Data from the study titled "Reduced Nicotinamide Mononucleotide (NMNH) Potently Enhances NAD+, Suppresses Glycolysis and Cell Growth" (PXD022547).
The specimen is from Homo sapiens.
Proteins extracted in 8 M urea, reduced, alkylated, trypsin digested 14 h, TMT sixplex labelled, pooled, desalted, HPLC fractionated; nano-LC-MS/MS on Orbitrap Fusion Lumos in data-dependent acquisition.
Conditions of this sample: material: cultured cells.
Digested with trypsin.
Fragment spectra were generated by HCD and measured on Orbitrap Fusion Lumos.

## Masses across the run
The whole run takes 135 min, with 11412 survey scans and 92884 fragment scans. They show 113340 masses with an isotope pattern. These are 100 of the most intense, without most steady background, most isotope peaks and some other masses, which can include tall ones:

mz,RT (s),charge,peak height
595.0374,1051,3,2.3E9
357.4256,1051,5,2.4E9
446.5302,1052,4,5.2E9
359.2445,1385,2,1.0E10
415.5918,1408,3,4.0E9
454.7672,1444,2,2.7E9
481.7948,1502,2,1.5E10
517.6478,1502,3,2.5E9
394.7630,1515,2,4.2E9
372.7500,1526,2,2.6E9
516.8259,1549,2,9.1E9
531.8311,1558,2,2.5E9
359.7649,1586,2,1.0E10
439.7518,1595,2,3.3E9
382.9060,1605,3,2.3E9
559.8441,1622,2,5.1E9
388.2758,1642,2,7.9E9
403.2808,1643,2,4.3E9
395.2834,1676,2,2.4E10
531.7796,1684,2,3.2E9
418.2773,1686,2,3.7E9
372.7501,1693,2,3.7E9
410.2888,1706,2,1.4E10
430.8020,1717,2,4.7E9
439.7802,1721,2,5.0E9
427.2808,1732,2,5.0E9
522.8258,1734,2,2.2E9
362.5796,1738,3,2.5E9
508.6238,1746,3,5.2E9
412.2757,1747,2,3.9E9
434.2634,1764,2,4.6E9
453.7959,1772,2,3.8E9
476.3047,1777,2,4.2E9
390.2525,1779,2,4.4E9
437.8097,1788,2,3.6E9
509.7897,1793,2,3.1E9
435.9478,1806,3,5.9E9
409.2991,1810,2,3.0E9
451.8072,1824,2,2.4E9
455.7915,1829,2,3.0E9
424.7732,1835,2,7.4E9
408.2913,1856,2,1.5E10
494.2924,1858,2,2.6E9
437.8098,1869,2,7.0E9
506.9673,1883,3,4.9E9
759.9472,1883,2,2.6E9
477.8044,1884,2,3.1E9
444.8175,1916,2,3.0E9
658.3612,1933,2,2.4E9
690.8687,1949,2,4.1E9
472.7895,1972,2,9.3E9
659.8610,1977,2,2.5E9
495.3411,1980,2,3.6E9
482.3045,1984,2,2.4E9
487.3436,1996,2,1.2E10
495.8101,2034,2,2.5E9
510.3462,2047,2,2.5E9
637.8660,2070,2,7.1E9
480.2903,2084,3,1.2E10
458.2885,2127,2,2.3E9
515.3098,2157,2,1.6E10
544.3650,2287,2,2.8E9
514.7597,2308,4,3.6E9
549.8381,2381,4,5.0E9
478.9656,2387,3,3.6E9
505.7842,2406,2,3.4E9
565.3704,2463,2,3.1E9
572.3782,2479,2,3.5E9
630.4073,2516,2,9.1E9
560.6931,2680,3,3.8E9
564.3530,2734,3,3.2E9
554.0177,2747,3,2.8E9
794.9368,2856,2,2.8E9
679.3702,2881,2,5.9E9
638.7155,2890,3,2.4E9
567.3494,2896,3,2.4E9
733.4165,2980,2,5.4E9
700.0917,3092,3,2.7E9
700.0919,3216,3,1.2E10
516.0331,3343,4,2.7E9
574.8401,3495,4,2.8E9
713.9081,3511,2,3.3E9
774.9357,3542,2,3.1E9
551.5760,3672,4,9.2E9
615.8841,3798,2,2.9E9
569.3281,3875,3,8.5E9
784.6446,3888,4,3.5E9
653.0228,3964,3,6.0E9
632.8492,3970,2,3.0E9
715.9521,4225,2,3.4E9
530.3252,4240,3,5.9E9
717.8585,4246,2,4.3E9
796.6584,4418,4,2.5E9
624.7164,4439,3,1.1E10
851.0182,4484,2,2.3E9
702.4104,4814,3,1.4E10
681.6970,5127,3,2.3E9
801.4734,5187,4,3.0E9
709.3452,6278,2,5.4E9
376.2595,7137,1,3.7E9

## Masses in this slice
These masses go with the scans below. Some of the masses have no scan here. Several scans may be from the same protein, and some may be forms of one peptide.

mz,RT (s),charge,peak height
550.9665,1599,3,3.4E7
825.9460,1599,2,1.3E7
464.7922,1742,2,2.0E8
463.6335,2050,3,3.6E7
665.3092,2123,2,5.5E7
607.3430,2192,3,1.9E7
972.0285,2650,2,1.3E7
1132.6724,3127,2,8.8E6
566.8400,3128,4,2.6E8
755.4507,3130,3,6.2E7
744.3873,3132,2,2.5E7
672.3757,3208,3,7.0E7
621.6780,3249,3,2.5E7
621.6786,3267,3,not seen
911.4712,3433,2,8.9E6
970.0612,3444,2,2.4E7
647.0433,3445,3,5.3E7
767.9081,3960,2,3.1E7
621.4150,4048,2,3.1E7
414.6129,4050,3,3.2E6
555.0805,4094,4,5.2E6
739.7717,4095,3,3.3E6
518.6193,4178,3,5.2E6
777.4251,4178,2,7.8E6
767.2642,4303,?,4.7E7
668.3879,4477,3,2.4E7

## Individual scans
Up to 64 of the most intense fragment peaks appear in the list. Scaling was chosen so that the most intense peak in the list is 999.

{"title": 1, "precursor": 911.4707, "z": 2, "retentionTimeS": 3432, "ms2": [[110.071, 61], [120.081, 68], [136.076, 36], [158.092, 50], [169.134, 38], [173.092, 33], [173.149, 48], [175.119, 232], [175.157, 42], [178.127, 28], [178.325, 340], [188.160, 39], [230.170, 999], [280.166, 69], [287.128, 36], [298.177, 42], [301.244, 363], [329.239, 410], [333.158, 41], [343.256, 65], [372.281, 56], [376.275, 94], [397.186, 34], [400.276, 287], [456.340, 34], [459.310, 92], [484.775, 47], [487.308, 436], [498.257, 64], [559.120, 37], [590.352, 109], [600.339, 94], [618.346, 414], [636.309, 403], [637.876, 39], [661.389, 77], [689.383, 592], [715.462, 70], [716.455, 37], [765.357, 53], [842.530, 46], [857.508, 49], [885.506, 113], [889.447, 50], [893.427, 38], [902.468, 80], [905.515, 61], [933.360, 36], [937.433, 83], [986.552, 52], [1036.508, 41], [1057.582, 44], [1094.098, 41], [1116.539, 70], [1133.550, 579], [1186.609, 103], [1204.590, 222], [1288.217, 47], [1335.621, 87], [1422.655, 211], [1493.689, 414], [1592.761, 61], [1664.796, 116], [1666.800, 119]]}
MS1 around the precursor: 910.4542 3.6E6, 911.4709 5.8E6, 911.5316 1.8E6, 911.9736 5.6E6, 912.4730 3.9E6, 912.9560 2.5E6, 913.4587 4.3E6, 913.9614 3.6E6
Peak identities:
175.119 y1+
636.309 y5+
765.357 y6+
937.433 y8+
1036.508 y9+
1133.550 y10+
1204.590 y11+
1335.621 y12+
1422.655 y13+
1493.689 y14+
329.239 b1+
400.276 b2+
487.308 b3+
618.346 b4+
689.383 b5+
885.506 b7+
986.552 b8+
1057.582 b9+
158.092 y1-NH3+
1116.539 y10-NH3+
600.339 b4-H2O+
301.244 a1+
372.281 a2+
459.310 a3+
590.352 a4+
661.389 a5+
857.508 a7+
902.468 precursor-H2O++
173.092 int TA
280.166 int PVT-H2O
298.177 int PVT
498.257 int PVTAE
120.081 immonium F
230.170 intact tag
Leading candidate: [+229.1629]-VASMAPVTAEGFQER [99%]
From: Cytoplasmic 60S subunit biogenesis factor ZNF622 (ZNF622, Q969S3)

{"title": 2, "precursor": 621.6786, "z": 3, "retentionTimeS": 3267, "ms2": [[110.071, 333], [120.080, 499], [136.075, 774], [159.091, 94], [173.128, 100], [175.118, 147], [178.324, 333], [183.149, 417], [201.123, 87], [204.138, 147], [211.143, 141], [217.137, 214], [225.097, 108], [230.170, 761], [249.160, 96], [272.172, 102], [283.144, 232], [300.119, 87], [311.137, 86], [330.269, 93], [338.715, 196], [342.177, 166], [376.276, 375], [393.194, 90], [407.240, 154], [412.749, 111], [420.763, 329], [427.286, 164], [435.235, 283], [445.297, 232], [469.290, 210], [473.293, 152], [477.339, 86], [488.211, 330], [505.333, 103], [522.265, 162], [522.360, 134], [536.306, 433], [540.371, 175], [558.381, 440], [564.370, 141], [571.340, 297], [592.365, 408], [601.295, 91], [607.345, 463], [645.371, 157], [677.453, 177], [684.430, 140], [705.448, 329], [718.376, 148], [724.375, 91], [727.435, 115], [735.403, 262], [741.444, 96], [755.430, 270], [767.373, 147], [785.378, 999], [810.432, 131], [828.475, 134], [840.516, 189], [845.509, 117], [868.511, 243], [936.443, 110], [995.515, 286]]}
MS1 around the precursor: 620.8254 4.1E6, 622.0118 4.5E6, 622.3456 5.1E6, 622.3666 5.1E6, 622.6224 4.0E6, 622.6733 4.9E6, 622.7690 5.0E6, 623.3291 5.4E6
Peak identities:
488.211 y5+
601.295 y6+
785.378 y8+
393.194 y8++
995.515 y10+
201.123 b2+
558.381 b3+
705.448 b4+
868.511 b5+
767.373 y8-H2O+
540.371 b3-H2O+
173.128 a2+
677.453 a4+
840.516 a5+
435.235 int PSLH
522.265 int PSLHS
592.365 int SK[+229.1629]F
645.371 int PIPSLH
755.430 int SK[+229.1629]FY
110.071 immonium H
120.080 immonium F
136.075 immonium Y
230.170 intact tag
Leading candidate: ISK[+229.1629]FYPIPSLHSTGS [99%]
From: STE20-like serine/threonine-protein kinase (SLK, Q9H2G2)

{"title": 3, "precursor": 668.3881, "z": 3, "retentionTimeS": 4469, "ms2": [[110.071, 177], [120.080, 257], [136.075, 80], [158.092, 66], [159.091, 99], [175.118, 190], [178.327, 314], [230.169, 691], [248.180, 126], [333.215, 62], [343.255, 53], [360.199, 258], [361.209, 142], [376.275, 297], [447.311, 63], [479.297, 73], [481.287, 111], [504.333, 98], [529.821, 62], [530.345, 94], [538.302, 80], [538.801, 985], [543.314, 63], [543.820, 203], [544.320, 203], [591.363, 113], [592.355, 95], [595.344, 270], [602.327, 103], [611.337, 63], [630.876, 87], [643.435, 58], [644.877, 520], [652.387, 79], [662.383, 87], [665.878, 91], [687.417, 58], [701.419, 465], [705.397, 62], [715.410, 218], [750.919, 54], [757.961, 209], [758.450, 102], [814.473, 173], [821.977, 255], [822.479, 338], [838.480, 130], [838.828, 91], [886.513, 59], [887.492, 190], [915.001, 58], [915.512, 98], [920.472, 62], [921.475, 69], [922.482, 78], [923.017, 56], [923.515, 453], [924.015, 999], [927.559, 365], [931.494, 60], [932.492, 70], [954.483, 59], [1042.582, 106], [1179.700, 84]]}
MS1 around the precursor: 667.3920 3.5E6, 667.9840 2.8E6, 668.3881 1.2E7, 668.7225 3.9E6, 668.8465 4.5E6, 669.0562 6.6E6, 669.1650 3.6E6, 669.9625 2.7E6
Peak identities:
175.118 y1+
360.199 y3+
602.327 y5+
715.410 y6+
814.473 y7+
927.559 y8+
1042.582 y9+
821.977 y12++
361.209 b1+
481.287 b4++
538.801 b5++
595.344 b6++
644.877 b7++
701.419 b8++
757.961 b9++
822.479 b10++
886.513 b11++
158.092 y1-NH3+
333.215 a1+
662.383 precursor-H2O+++
159.091 immonium W
230.169 intact tag
Leading candidate: [+229.1629]-MGWK[+229.1629]DIVLLEQGR [99%]
From: Pyruvate dehydrogenase phosphatase regulatory subunit, mitochondrial (PDPR, Q8NCN5)

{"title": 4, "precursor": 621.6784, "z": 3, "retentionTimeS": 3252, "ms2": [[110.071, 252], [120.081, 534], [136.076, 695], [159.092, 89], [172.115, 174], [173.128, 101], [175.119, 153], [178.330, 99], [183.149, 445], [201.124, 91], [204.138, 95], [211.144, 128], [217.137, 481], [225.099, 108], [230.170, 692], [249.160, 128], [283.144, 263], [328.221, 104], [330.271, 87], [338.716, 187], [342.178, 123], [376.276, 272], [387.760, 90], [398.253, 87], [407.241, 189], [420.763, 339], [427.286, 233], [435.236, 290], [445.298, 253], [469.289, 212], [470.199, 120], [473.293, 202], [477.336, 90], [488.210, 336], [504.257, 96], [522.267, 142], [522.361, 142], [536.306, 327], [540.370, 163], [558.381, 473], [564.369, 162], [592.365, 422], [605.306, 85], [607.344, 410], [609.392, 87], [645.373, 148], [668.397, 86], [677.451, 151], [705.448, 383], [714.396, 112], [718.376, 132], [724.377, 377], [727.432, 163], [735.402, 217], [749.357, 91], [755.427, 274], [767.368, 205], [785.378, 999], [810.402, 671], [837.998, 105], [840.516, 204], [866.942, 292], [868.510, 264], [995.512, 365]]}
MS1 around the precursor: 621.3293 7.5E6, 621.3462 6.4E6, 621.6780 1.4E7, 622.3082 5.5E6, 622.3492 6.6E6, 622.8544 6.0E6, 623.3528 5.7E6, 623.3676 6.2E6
Same precursor as scan 2 and at about the same time. The peaks in common include that scan's b2+, b3+, b4+, b5+, y5+, y8+ and y10+.
Peak identities:
488.210 y5+
785.378 y8+
995.512 y10+
201.124 b2+
558.381 b3+
705.448 b4+
868.510 b5+
470.199 y5-H2O+
767.368 y8-H2O+
540.370 b3-H2O+
173.128 a2+
677.451 a4+
840.516 a5+
435.236 int PSLH
522.267 int PSLHS
592.365 int SK[+229.1629]F
645.373 int PIPSLH
668.397 int K[+229.1629]FY
755.427 int SK[+229.1629]FY
110.071 immonium H
120.081 immonium F
136.076 immonium Y
230.170 intact tag
Leading candidate: ISK[+229.1629]FYPIPSLHSTGS [85%]
From: STE20-like serine/threonine-protein kinase (SLK, Q9H2G2)

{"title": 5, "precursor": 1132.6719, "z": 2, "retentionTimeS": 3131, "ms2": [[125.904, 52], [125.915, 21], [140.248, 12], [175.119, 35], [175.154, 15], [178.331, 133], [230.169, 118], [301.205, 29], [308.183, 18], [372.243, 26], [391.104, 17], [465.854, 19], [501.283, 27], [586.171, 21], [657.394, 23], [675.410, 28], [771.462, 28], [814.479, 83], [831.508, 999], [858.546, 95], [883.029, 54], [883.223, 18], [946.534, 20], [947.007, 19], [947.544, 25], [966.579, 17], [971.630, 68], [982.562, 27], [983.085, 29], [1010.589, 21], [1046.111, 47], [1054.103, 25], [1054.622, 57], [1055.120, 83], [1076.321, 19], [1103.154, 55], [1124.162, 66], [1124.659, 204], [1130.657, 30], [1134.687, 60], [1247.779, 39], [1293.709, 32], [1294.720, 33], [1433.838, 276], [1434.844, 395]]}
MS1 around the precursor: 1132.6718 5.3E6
Peak identities:
175.119 y1+
831.508 y5+
946.534 y6+
1130.657 y8+
1293.709 y9+
982.562 y13++
301.205 b1+
372.243 b2+
501.283 b3+
858.546 b4+
971.630 b5+
1134.687 b6+
1247.779 b7+
1433.838 b9+
814.479 y5-NH3+
1124.162 precursor-NH3++
657.394 int PMK[+229.1629]A
230.169 intact tag
1294.720 y9+ 13C
1434.844 b9+ 13C
Leading candidate: [+229.1629]-AAEK[+229.1629]LYLADPMK[+229.1629]AR [99%]
From: Signal recognition particle 9 kDa protein (SRP9, P49458)

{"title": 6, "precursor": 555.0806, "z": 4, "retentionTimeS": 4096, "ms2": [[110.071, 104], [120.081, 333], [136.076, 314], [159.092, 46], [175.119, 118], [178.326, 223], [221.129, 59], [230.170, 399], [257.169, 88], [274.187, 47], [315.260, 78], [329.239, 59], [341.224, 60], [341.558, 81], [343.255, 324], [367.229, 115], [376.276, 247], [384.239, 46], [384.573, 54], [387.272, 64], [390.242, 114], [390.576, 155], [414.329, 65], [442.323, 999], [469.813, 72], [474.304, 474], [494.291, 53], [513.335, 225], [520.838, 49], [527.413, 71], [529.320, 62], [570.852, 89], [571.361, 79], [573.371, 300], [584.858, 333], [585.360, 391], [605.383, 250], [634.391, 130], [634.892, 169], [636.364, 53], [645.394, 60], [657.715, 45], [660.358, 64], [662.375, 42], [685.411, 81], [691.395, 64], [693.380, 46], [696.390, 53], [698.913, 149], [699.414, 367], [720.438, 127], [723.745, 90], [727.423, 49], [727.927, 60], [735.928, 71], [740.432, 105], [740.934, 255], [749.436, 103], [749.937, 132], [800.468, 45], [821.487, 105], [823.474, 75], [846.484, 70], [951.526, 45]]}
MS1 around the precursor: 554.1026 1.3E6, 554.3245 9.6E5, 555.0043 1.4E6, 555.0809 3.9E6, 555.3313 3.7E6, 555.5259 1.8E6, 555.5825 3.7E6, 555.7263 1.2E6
Peak identities:
175.119 y1+
274.187 y2+
387.272 y3+
474.304 y4+
573.371 y5+
720.438 y6+
821.487 y7+
367.229 b1+
469.813 b4++
584.858 b6++
390.242 b6+++
634.391 b7++
698.913 b8++
749.436 b9++
740.432 b9-H2O++
110.071 immonium H
120.081 immonium F
230.170 intact tag
390.576 b6+++ 13C
585.360 b6++ 13C
634.892 b7++ 13C
749.937 b9++ 13C
Leading candidate: [+229.1629]-HITK[+229.1629]TEVETFVSLVR [99%]
From: Inositol 1,4,5-trisphosphate-gated calcium channel ITPR3 (ITPR3, Q14573)

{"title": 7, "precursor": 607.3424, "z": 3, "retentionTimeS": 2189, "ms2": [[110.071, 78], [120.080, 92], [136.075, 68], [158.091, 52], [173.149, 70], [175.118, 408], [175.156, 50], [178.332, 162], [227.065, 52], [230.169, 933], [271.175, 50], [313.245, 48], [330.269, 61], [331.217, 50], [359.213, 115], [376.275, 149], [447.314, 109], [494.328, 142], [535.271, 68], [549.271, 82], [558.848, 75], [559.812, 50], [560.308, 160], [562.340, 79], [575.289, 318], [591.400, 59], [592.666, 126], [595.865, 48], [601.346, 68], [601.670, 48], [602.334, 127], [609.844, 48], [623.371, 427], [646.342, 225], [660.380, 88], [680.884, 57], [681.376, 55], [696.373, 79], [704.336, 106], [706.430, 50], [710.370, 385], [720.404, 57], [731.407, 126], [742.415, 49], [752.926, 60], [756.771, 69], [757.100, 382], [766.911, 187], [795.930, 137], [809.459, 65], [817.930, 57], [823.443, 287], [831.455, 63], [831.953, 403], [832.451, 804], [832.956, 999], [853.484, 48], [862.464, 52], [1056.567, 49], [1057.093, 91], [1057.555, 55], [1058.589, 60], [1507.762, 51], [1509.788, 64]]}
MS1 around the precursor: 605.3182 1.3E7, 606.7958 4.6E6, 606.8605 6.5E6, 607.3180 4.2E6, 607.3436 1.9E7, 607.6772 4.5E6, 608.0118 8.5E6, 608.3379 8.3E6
Peak identities:
175.118 y1+
494.328 y6++
558.848 y7++
623.371 y8++
680.884 y9++
731.407 y10++
359.213 b1+
575.289 b3+
704.336 b4+
646.342 b7++
710.370 b8++
766.911 b9++
158.091 y1-NH3+
271.175 y2-NH3+
331.217 a1+
601.346 precursor-H2O+++
601.670 precursor-NH3+++
230.169 intact tag
Leading candidate: [+229.1629]-ETDEETK[+229.1629]QILR [99%]
From: DNA-directed RNA polymerase III subunit RPC4 (POLR3D, P05423)

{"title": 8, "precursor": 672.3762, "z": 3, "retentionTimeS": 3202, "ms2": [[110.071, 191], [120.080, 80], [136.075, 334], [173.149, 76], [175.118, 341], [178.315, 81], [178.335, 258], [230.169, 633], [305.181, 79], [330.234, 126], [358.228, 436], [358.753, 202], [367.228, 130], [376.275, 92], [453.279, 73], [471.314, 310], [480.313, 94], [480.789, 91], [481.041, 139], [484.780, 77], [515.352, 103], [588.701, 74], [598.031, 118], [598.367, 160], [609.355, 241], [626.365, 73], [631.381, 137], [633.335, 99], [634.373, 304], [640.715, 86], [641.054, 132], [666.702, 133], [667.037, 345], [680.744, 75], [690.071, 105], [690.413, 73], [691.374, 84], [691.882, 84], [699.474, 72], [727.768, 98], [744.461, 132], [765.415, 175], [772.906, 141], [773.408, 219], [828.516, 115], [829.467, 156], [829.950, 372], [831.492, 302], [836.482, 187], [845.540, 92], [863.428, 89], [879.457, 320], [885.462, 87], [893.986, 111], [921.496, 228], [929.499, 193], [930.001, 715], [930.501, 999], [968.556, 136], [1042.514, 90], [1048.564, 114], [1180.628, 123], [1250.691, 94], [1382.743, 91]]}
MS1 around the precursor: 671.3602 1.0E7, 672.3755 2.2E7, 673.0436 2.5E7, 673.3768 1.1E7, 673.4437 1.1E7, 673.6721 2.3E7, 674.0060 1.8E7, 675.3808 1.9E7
Peak identities:
175.118 y1+
358.753 y4++
845.540 y5+
1250.691 y8+
691.374 y9++
772.906 y10++
358.228 b1+
471.314 b2+
634.373 b3+
765.415 b4+
879.457 b5+
1042.514 b6+
515.352 y2-NH3+
699.474 y4-NH3+
828.516 y5-NH3+
330.234 a1+
666.702 precursor-NH3+++
136.075 immonium Y
230.169 intact tag
691.882 y9++ 13C
773.408 y10++ 13C
Leading candidate: [+229.1629]-QLYMNYQEALK[+229.1629]R [99%]
From: Ras-associated and pleckstrin homology domains-containing protein 1 (RAPH1, Q70E73)
Probably co-isolated: [+229.1629]-HLEINPDHSIIETLR (3+, m/z 672.71): b2+ 480.313, b3+ 609.355, y6+ 744.461, y7+ 831.492, b5+ 836.482, y8+ 968.556, b7+ 1048.564, y10+ 1180.628

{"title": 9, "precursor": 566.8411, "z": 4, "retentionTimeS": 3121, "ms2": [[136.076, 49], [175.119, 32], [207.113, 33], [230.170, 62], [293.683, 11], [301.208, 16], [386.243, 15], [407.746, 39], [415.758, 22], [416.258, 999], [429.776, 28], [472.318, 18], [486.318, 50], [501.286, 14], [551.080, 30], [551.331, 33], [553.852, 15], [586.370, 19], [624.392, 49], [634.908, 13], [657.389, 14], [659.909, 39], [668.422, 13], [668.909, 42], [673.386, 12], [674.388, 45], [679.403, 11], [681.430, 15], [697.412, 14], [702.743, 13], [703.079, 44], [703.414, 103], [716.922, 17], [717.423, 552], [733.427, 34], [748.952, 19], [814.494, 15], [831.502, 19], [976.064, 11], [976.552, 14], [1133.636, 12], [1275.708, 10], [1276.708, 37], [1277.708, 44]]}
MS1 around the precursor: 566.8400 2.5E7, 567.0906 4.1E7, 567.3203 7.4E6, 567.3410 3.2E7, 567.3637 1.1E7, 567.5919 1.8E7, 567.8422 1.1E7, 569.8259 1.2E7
The same neutral mass as scan 5, in a different charge state and at about the same time. The peaks in common include that scan's b1+, b3+, y1+ and y5+.
Peak identities:
175.119 y1+
831.502 y5+
416.258 y5++
301.208 b1+
501.286 b3+
429.776 b4++
486.318 b5++
624.392 b7++
659.909 b8++
717.423 b9++
697.412 b13+++
407.746 y5-NH3++
1275.708 y9-H2O+
136.076 immonium Y
230.170 intact tag
Leading candidate: [+229.1629]-AAEK[+229.1629]LYLADPMK[+229.1629]AR [99%]
From: Signal recognition particle 9 kDa protein (SRP9, P49458)

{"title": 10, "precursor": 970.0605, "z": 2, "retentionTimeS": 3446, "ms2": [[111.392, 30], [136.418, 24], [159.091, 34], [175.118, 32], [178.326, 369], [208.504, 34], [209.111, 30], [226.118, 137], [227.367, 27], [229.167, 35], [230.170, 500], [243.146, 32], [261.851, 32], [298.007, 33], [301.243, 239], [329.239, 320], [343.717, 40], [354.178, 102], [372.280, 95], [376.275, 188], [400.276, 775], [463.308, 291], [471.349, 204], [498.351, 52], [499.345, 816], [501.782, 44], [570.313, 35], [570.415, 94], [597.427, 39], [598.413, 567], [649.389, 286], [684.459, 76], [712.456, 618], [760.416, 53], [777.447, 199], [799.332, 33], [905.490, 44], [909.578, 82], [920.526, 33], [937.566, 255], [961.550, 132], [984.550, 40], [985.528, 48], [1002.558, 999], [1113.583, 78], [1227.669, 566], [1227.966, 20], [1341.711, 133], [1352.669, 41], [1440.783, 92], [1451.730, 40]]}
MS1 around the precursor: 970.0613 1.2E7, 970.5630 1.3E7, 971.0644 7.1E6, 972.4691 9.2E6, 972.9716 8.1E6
Peak identities:
376.275 y1+
463.308 y2+
649.389 y3+
777.447 y4+
1002.558 y6+
501.782 y6++
1227.669 y8+
1341.711 y9+
1440.783 y10+
329.239 b1+
400.276 b2+
499.345 b3+
598.413 b4+
712.456 b5+
937.566 b7+
760.416 y4-NH3+
984.550 y6-H2O+
985.528 y6-NH3+
1113.583 y7-NH3+
301.243 a1+
372.280 a2+
471.349 a3+
570.415 a4+
684.459 a5+
909.578 a7+
961.550 precursor-NH3++
226.118 int PQ
354.178 int QPQ
159.091 immonium W
230.170 intact tag
Leading candidate: [+229.1629]-VAVVNPQPQQWSK[+229.1629] [99%]
From: Ras-associated and pleckstrin homology domains-containing protein 1 (RAPH1, Q70E73)

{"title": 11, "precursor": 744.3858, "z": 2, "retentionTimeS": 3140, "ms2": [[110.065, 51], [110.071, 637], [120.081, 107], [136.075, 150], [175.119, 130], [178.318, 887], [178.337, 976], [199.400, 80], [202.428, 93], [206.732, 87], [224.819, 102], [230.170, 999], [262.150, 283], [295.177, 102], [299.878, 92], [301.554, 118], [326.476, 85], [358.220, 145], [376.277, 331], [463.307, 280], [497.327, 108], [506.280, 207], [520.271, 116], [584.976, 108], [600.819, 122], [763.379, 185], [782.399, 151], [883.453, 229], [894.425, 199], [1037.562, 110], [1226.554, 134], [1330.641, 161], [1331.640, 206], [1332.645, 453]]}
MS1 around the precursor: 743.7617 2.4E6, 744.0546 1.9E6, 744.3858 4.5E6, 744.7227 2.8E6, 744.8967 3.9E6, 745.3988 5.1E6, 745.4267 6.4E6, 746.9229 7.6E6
Peak identities:
376.277 y1+
463.307 y2+
506.280 b2+
763.379 b4+
894.425 b5+
120.081 immonium F
230.170 intact tag
Leading candidate: [+229.1629]-FEQEMMSK[+229.1629] [85%]
From: STE20-like serine/threonine-protein kinase (SLK, Q9H2G2)

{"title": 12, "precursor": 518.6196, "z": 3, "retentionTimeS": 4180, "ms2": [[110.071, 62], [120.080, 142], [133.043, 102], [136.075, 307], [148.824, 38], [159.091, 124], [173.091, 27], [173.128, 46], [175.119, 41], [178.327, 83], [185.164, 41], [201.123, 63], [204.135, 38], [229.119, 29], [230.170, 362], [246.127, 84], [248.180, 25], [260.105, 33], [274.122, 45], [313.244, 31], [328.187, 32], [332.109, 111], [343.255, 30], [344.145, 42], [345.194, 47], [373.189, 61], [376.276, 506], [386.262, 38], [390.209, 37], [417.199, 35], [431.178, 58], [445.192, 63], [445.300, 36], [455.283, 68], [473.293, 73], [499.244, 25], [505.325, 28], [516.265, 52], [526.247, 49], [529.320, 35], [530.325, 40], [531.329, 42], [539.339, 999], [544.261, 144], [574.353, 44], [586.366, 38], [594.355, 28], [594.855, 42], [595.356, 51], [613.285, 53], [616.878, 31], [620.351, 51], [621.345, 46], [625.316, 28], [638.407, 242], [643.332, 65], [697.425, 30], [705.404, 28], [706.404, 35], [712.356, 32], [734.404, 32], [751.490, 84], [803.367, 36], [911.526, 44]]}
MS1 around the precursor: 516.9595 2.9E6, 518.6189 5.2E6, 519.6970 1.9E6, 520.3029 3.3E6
Peak identities:
376.276 y1+
539.339 y2+
638.407 y3+
751.490 y4+
911.526 y5+
201.123 b2+
431.178 b4+
544.261 b5+
643.332 b6+
803.367 b7+
526.247 b5-H2O+
625.316 b6-H2O+
173.128 a2+
516.265 a5+
229.119 int DL
246.127 int C[+57.0215]L-CO
260.105 int VC[+57.0215]
274.122 int C[+57.0215]L
328.187 int DLV
332.109 int TDD
344.145 int DDL
373.189 int LVC[+57.0215]
445.192 int TDDL
133.043 immonium C(cam)
136.075 immonium Y
230.170 intact tag
Leading candidate: VTDDLVC[+57.0215]LVYK[+229.1629] [99%]
From: Signal recognition particle 9 kDa protein (SRP9, P49458)

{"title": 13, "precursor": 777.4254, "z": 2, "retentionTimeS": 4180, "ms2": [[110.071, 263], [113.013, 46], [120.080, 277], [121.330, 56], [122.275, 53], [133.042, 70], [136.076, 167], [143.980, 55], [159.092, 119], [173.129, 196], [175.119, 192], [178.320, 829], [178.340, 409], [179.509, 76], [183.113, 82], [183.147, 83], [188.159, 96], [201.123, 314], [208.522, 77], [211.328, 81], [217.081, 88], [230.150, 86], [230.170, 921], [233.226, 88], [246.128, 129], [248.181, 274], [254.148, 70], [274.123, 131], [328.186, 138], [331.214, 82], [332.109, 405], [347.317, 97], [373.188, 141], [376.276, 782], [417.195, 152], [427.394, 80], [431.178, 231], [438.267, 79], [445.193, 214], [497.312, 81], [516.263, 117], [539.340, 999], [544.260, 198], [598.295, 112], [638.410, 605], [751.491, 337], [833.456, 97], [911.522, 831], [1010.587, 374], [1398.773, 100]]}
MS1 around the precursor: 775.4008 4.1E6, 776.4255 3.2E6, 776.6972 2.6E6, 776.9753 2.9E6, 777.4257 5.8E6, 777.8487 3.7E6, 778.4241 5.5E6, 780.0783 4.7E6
Same neutral mass as scan 12, in a different charge state and at about the same time. The peaks in common include scan 12's b2+, b4+, b5+, y1+, y2+, y3+, y4+ and y5+.
Peak identities:
376.276 y1+
539.340 y2+
638.410 y3+
751.491 y4+
911.522 y5+
1010.587 y6+
201.123 b2+
431.178 b4+
544.260 b5+
183.113 b2-H2O+
173.129 a2+
516.263 a5+
217.081 int TD
246.128 int C[+57.0215]L-CO
274.123 int C[+57.0215]L
328.186 int DLV
332.109 int TDD
373.188 int LVC[+57.0215]
445.193 int TDDL
133.042 immonium C(cam)
136.076 immonium Y
230.170 intact tag
Leading candidate: VTDDLVC[+57.0215]LVYK[+229.1629] [99%]
From: Signal recognition particle 9 kDa protein (SRP9, P49458)

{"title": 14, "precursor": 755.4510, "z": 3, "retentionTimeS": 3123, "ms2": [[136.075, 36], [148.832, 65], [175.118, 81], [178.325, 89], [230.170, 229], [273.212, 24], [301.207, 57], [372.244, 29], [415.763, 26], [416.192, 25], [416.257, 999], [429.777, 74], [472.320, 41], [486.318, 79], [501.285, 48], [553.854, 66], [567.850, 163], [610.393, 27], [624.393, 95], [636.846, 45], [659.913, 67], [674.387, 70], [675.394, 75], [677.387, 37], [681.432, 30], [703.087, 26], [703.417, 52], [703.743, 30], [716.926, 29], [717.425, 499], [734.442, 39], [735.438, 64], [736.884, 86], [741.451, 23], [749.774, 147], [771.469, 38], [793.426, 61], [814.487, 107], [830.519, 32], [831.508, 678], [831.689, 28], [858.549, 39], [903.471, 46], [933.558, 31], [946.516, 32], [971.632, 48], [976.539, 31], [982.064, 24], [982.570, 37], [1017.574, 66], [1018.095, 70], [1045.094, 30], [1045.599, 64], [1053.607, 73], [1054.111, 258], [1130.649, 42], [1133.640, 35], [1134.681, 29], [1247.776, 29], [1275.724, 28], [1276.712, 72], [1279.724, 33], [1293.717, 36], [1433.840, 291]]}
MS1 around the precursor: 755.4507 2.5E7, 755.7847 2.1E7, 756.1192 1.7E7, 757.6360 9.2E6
The same neutral mass as scan 5, in a different charge state and at about the same time. The peaks in common include scan 5's b6+, b7+, b9+, y1+, y5+, y8+, y9+ and y13++.
Peak identities:
175.118 y1+
734.442 y4+
831.508 y5+
416.257 y5++
1017.574 y7+
1130.649 y8+
1293.717 y9+
982.570 y13++
301.207 b1+
372.244 b2+
501.285 b3+
858.549 b4+
429.777 b4++
971.632 b5+
486.318 b5++
1134.681 b6+
567.850 b6++
1247.776 b7+
624.393 b7++
659.913 b8++
1433.840 b9+
717.425 b9++
814.487 y5-NH3+
1275.724 y9-H2O+
1276.712 y9-NH3+
273.212 a1+
749.774 precursor-NH3+++
136.075 immonium Y
230.170 intact tag
Leading candidate: [+229.1629]-AAEK[+229.1629]LYLADPMK[+229.1629]AR [99%]
From: Signal recognition particle 9 kDa protein (SRP9, P49458)

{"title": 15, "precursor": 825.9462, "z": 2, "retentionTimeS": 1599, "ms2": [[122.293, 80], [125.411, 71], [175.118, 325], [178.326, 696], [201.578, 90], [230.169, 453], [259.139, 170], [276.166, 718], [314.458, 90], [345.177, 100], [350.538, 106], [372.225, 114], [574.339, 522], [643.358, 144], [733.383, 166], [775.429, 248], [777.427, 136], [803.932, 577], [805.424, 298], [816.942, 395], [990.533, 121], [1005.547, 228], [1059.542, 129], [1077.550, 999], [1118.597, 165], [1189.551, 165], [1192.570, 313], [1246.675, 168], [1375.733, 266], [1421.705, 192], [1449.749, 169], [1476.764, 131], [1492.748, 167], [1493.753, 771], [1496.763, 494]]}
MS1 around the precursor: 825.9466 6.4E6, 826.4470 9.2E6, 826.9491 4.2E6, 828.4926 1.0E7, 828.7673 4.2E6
Peak identities:
175.118 y1+
276.166 y2+
733.383 y6+
990.533 y9+
1077.550 y10+
1192.570 y11+
775.429 y12++
574.339 b3+
805.424 b6+
1005.547 b8+
1246.675 b10+
1375.733 b11+
1476.764 b12+
259.139 y2-NH3+
1059.542 y10-H2O+
643.358 b4-H2O+
777.427 a6+
816.942 precursor-H2O++
345.177 int SGSI
230.169 intact tag
Leading candidate: TK[+229.1629]DSGSISLQETR [99%]
From: STE20-like serine/threonine-protein kinase (SLK, Q9H2G2)

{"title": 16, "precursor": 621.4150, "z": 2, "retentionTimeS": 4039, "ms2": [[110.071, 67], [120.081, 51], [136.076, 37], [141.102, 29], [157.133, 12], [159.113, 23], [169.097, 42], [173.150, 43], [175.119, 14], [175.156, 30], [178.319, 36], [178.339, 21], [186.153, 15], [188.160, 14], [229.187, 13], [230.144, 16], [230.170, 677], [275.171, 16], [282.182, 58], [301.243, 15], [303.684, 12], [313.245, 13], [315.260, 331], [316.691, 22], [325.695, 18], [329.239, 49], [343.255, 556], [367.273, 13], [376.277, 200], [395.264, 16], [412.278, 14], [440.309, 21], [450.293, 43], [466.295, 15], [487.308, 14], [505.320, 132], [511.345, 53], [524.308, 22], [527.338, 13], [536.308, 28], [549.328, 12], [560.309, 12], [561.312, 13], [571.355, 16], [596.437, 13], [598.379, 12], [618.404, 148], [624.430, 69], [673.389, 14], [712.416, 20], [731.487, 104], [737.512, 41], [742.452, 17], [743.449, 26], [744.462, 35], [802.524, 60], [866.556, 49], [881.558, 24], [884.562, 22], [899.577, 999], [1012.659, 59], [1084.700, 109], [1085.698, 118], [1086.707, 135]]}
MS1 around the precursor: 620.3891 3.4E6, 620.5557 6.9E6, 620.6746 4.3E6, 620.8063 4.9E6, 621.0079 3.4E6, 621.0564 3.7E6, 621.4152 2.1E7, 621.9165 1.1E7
Peak identities:
376.277 y1+
505.320 y2+
618.404 y3+
731.487 y4+
802.524 y5+
899.577 y6+
450.293 y6++
343.255 b1+
440.309 b2+
511.345 b3+
624.430 b4+
737.512 b5+
866.556 b6+
487.308 y2-H2O+
315.260 a1+
596.437 a4+
141.102 int PA-CO
169.097 int PA
282.182 int PAL
395.264 int PALL
524.308 int PALLE
230.170 intact tag
Leading candidate: [+229.1629]-LPALLEK[+229.1629] [99%]
From: Inositol 1,4,5-trisphosphate-gated calcium channel ITPR3 (ITPR3, Q14573) (or a close relative)

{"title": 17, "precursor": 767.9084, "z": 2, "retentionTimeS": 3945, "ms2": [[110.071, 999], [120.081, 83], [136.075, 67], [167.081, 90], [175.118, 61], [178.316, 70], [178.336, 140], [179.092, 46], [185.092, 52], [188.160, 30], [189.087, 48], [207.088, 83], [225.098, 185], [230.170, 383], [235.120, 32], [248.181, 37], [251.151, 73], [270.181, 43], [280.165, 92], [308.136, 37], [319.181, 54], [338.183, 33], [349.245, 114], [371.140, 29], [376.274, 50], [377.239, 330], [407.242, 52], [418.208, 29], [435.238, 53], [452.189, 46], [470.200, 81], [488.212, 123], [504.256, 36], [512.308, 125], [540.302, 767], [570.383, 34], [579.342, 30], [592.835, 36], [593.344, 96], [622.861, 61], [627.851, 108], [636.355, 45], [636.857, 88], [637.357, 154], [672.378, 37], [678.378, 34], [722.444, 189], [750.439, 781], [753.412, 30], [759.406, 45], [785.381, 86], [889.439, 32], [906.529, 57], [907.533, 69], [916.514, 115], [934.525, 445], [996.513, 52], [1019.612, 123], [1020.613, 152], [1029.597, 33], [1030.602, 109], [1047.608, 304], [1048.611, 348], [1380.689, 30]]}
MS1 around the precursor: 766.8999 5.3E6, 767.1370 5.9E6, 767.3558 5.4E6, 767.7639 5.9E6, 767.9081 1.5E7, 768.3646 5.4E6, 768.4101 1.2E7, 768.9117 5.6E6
Relative to scan 4, this peptide measures about 328.21 Da lighter. The peaks in common include that scan's y5+ and y8+. Moved by the same mass: scan 4's b4+ to 377.239 (b1+ here), b5+ to 540.302 (b2+ here).
Peak identities:
488.212 y5+
785.381 y8+
377.239 b1+
540.302 b2+
637.357 b3+
750.439 b4+
934.525 b6+
1047.608 b7+
592.835 b8++
636.355 b9++
470.200 y5-H2O+
916.514 b6-H2O+
1029.597 b7-H2O+
349.245 a1+
512.308 a2+
722.444 a4+
906.529 a6+
1019.612 a7+
167.081 int PS-H2O
185.092 int PS
189.087 int ST
207.088 int HS-H2O
225.098 int HS
251.151 int LH
338.183 int SLH
435.238 int PSLH
110.071 immonium H
120.081 immonium F
136.075 immonium Y
230.170 intact tag
1020.613 a7+ 13C
1048.611 b7+ 13C
Leading candidate: [+229.1629]-FYPIPSLHSTGS [99%]
From: STE20-like serine/threonine-protein kinase (SLK, Q9H2G2)

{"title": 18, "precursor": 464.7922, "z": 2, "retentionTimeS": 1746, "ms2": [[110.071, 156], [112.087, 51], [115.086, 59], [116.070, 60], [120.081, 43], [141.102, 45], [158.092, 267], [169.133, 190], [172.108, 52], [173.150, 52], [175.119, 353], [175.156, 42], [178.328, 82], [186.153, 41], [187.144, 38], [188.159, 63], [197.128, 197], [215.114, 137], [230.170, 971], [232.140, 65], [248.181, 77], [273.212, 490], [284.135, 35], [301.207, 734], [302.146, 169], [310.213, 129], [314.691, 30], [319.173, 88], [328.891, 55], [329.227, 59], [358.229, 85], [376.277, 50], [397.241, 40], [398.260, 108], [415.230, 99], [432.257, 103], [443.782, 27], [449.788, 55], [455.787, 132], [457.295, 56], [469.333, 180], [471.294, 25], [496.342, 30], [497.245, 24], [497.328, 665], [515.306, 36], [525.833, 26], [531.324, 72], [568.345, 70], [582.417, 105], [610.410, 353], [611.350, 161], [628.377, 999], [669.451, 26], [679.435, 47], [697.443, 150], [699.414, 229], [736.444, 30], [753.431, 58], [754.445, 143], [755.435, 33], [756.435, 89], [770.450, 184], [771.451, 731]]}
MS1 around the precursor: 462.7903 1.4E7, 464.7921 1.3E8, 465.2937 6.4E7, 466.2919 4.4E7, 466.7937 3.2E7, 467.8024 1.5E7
Peak identities:
175.119 y1+
232.140 y2+
319.173 y3+
432.257 y4+
531.324 y5+
628.377 y6+
314.691 y6++
301.207 b1+
398.260 b2+
497.328 b3+
610.410 b4+
697.443 b5+
158.092 y1-NH3+
215.114 y2-NH3+
302.146 y3-NH3+
415.230 y4-NH3+
611.350 y6-NH3+
679.435 b5-H2O+
273.212 a1+
469.333 a3+
582.417 a4+
669.451 a5+
455.787 precursor-H2O++
169.133 int PV-CO
197.128 int PV
310.213 int PVL
112.087 immonium R-NH3
230.170 intact tag
Leading candidate: [+229.1629]-APVLSGR [99%]
From: Ras-associated and pleckstrin homology domains-containing protein 1 (RAPH1, Q70E73)

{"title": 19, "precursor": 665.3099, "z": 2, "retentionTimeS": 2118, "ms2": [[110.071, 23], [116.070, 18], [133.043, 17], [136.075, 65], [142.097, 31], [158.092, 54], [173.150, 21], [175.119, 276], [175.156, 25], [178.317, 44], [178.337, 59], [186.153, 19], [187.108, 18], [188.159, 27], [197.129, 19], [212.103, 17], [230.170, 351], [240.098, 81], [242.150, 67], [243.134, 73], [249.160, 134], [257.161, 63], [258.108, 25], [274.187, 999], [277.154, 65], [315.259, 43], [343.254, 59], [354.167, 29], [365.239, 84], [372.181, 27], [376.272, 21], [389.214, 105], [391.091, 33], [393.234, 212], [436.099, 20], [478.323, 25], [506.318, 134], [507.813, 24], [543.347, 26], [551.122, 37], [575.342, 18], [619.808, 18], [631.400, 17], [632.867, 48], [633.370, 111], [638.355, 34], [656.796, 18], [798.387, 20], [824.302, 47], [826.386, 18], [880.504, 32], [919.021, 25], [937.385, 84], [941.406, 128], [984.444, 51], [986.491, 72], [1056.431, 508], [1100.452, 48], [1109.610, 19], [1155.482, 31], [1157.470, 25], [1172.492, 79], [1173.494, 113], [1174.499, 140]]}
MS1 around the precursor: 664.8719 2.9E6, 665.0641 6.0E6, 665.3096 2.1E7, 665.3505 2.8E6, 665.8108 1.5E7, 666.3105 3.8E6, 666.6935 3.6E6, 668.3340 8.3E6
Peak identities:
175.119 y1+
274.187 y2+
389.214 y3+
824.302 y6+
937.385 y7+
393.234 b1+
506.318 b2+
826.386 b4+
941.406 b5+
1056.431 b6+
158.092 y1-NH3+
257.161 y2-NH3+
365.239 a1+
478.323 a2+
638.355 a3+
798.387 a4+
656.796 precursor-NH3++
391.091 int C[+57.0215]DD
551.122 int C[+57.0215]C[+57.0215]DD
133.043 immonium C(cam)
136.075 immonium Y
230.170 intact tag
Leading candidate: [+229.1629]-YLC[+57.0215]C[+57.0215]DDVR [99%]
From: Ras-associated and pleckstrin homology domains-containing protein 1 (RAPH1, Q70E73)

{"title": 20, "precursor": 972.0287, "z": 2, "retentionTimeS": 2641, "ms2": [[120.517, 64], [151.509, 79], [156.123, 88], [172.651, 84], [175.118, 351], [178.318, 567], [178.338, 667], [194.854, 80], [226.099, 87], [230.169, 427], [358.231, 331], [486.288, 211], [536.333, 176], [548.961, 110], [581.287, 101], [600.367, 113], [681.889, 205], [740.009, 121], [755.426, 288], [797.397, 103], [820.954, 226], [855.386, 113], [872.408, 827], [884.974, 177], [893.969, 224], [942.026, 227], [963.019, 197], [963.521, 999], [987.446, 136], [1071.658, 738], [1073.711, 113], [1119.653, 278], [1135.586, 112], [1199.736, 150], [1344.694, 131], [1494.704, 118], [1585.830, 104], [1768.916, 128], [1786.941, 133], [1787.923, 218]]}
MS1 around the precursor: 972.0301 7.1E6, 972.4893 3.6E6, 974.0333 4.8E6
Peak identities:
175.118 y1+
581.287 y4+
872.408 y6+
987.446 y7+
1344.694 y8+
1585.830 y10+
358.231 b1+
486.288 b2+
1071.658 b5+
536.333 b5++
1199.736 b6+
600.367 b6++
681.889 b7++
755.426 b8++
820.954 b9++
1768.916 b10+
884.974 b10++
855.386 y6-NH3+
963.019 precursor-H2O++
963.521 precursor-NH3++
230.169 intact tag
Leading candidate: [+229.1629]-QQLK[+229.1629]DQYFMQR [99%]
From: STE20-like serine/threonine-protein kinase (SLK, Q9H2G2)

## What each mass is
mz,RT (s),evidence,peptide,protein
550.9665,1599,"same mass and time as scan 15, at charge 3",TK[+229.1629]DSGSISLQETR,SLK
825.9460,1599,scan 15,TK[+229.1629]DSGSISLQETR,SLK
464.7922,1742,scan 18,[+229.1629]-APVLSGR,RAPH1
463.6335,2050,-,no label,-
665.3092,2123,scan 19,[+229.1629]-YLC[+57.0215]C[+57.0215]DDVR,RAPH1
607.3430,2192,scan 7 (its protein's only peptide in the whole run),[+229.1629]-ETDEETK[+229.1629]QILR,POLR3D (rests on one peptide)
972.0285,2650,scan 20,[+229.1629]-QQLK[+229.1629]DQYFMQR,SLK
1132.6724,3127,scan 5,[+229.1629]-AAEK[+229.1629]LYLADPMK[+229.1629]AR,SRP9
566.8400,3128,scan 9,[+229.1629]-AAEK[+229.1629]LYLADPMK[+229.1629]AR,SRP9
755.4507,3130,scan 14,[+229.1629]-AAEK[+229.1629]LYLADPMK[+229.1629]AR,SRP9
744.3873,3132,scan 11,[+229.1629]-FEQEMMSK[+229.1629],SLK
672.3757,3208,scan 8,[+229.1629]-QLYMNYQEALK[+229.1629]R,RAPH1
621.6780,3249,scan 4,ISK[+229.1629]FYPIPSLHSTGS,SLK
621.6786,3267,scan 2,ISK[+229.1629]FYPIPSLHSTGS,SLK
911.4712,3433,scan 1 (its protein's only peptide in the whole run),[+229.1629]-VASMAPVTAEGFQER,ZNF622 (rests on one peptide)
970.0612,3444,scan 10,[+229.1629]-VAVVNPQPQQWSK[+229.1629],RAPH1
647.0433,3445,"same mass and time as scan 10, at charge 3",[+229.1629]-VAVVNPQPQQWSK[+229.1629],RAPH1
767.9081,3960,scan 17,[+229.1629]-FYPIPSLHSTGS,SLK
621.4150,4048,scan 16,[+229.1629]-LPALLEK[+229.1629],ITPR3 (or a close relative)
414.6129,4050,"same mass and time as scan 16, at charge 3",[+229.1629]-LPALLEK[+229.1629],ITPR3 (or a close relative)
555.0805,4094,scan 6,[+229.1629]-HITK[+229.1629]TEVETFVSLVR,ITPR3
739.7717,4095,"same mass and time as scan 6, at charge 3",[+229.1629]-HITK[+229.1629]TEVETFVSLVR,ITPR3
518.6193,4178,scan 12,VTDDLVC[+57.0215]LVYK[+229.1629],SRP9
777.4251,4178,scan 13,VTDDLVC[+57.0215]LVYK[+229.1629],SRP9
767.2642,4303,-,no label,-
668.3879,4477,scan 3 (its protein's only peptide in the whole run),[+229.1629]-MGWK[+229.1629]DIVLLEQGR,PDPR (rests on one peptide)

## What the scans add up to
- Scans 2, 4, 11, 15, 17 and 20: 5 peptides of STE20-like serine/threonine-protein kinase (SLK, Q9H2G2). These scans cover residues 774-786, 863-870, 1025-1035 and 1221-1235 of its 1235 residues.
- Scans 5, 9, 12, 13 and 14: 2 peptides of Signal recognition particle 9 kDa protein (SRP9, P49458). These scans cover residues 13-26 and 42-52 of its 86 residues.
- Scans 6 and 16: 2 peptides of Inositol 1,4,5-trisphosphate-gated calcium channel ITPR3 (ITPR3, Q14573). These scans cover residues 139-145 and 609-623 of its 2671 residues. 1 of the peptides could also come from a close relative.
- Scans 8, 10, 18 and 19: 4 peptides of Ras-associated and pleckstrin homology domains-containing protein 1 (RAPH1, Q70E73). These scans cover residues 484-491, 508-519, 1050-1056 and 1101-1113 of its 1250 residues.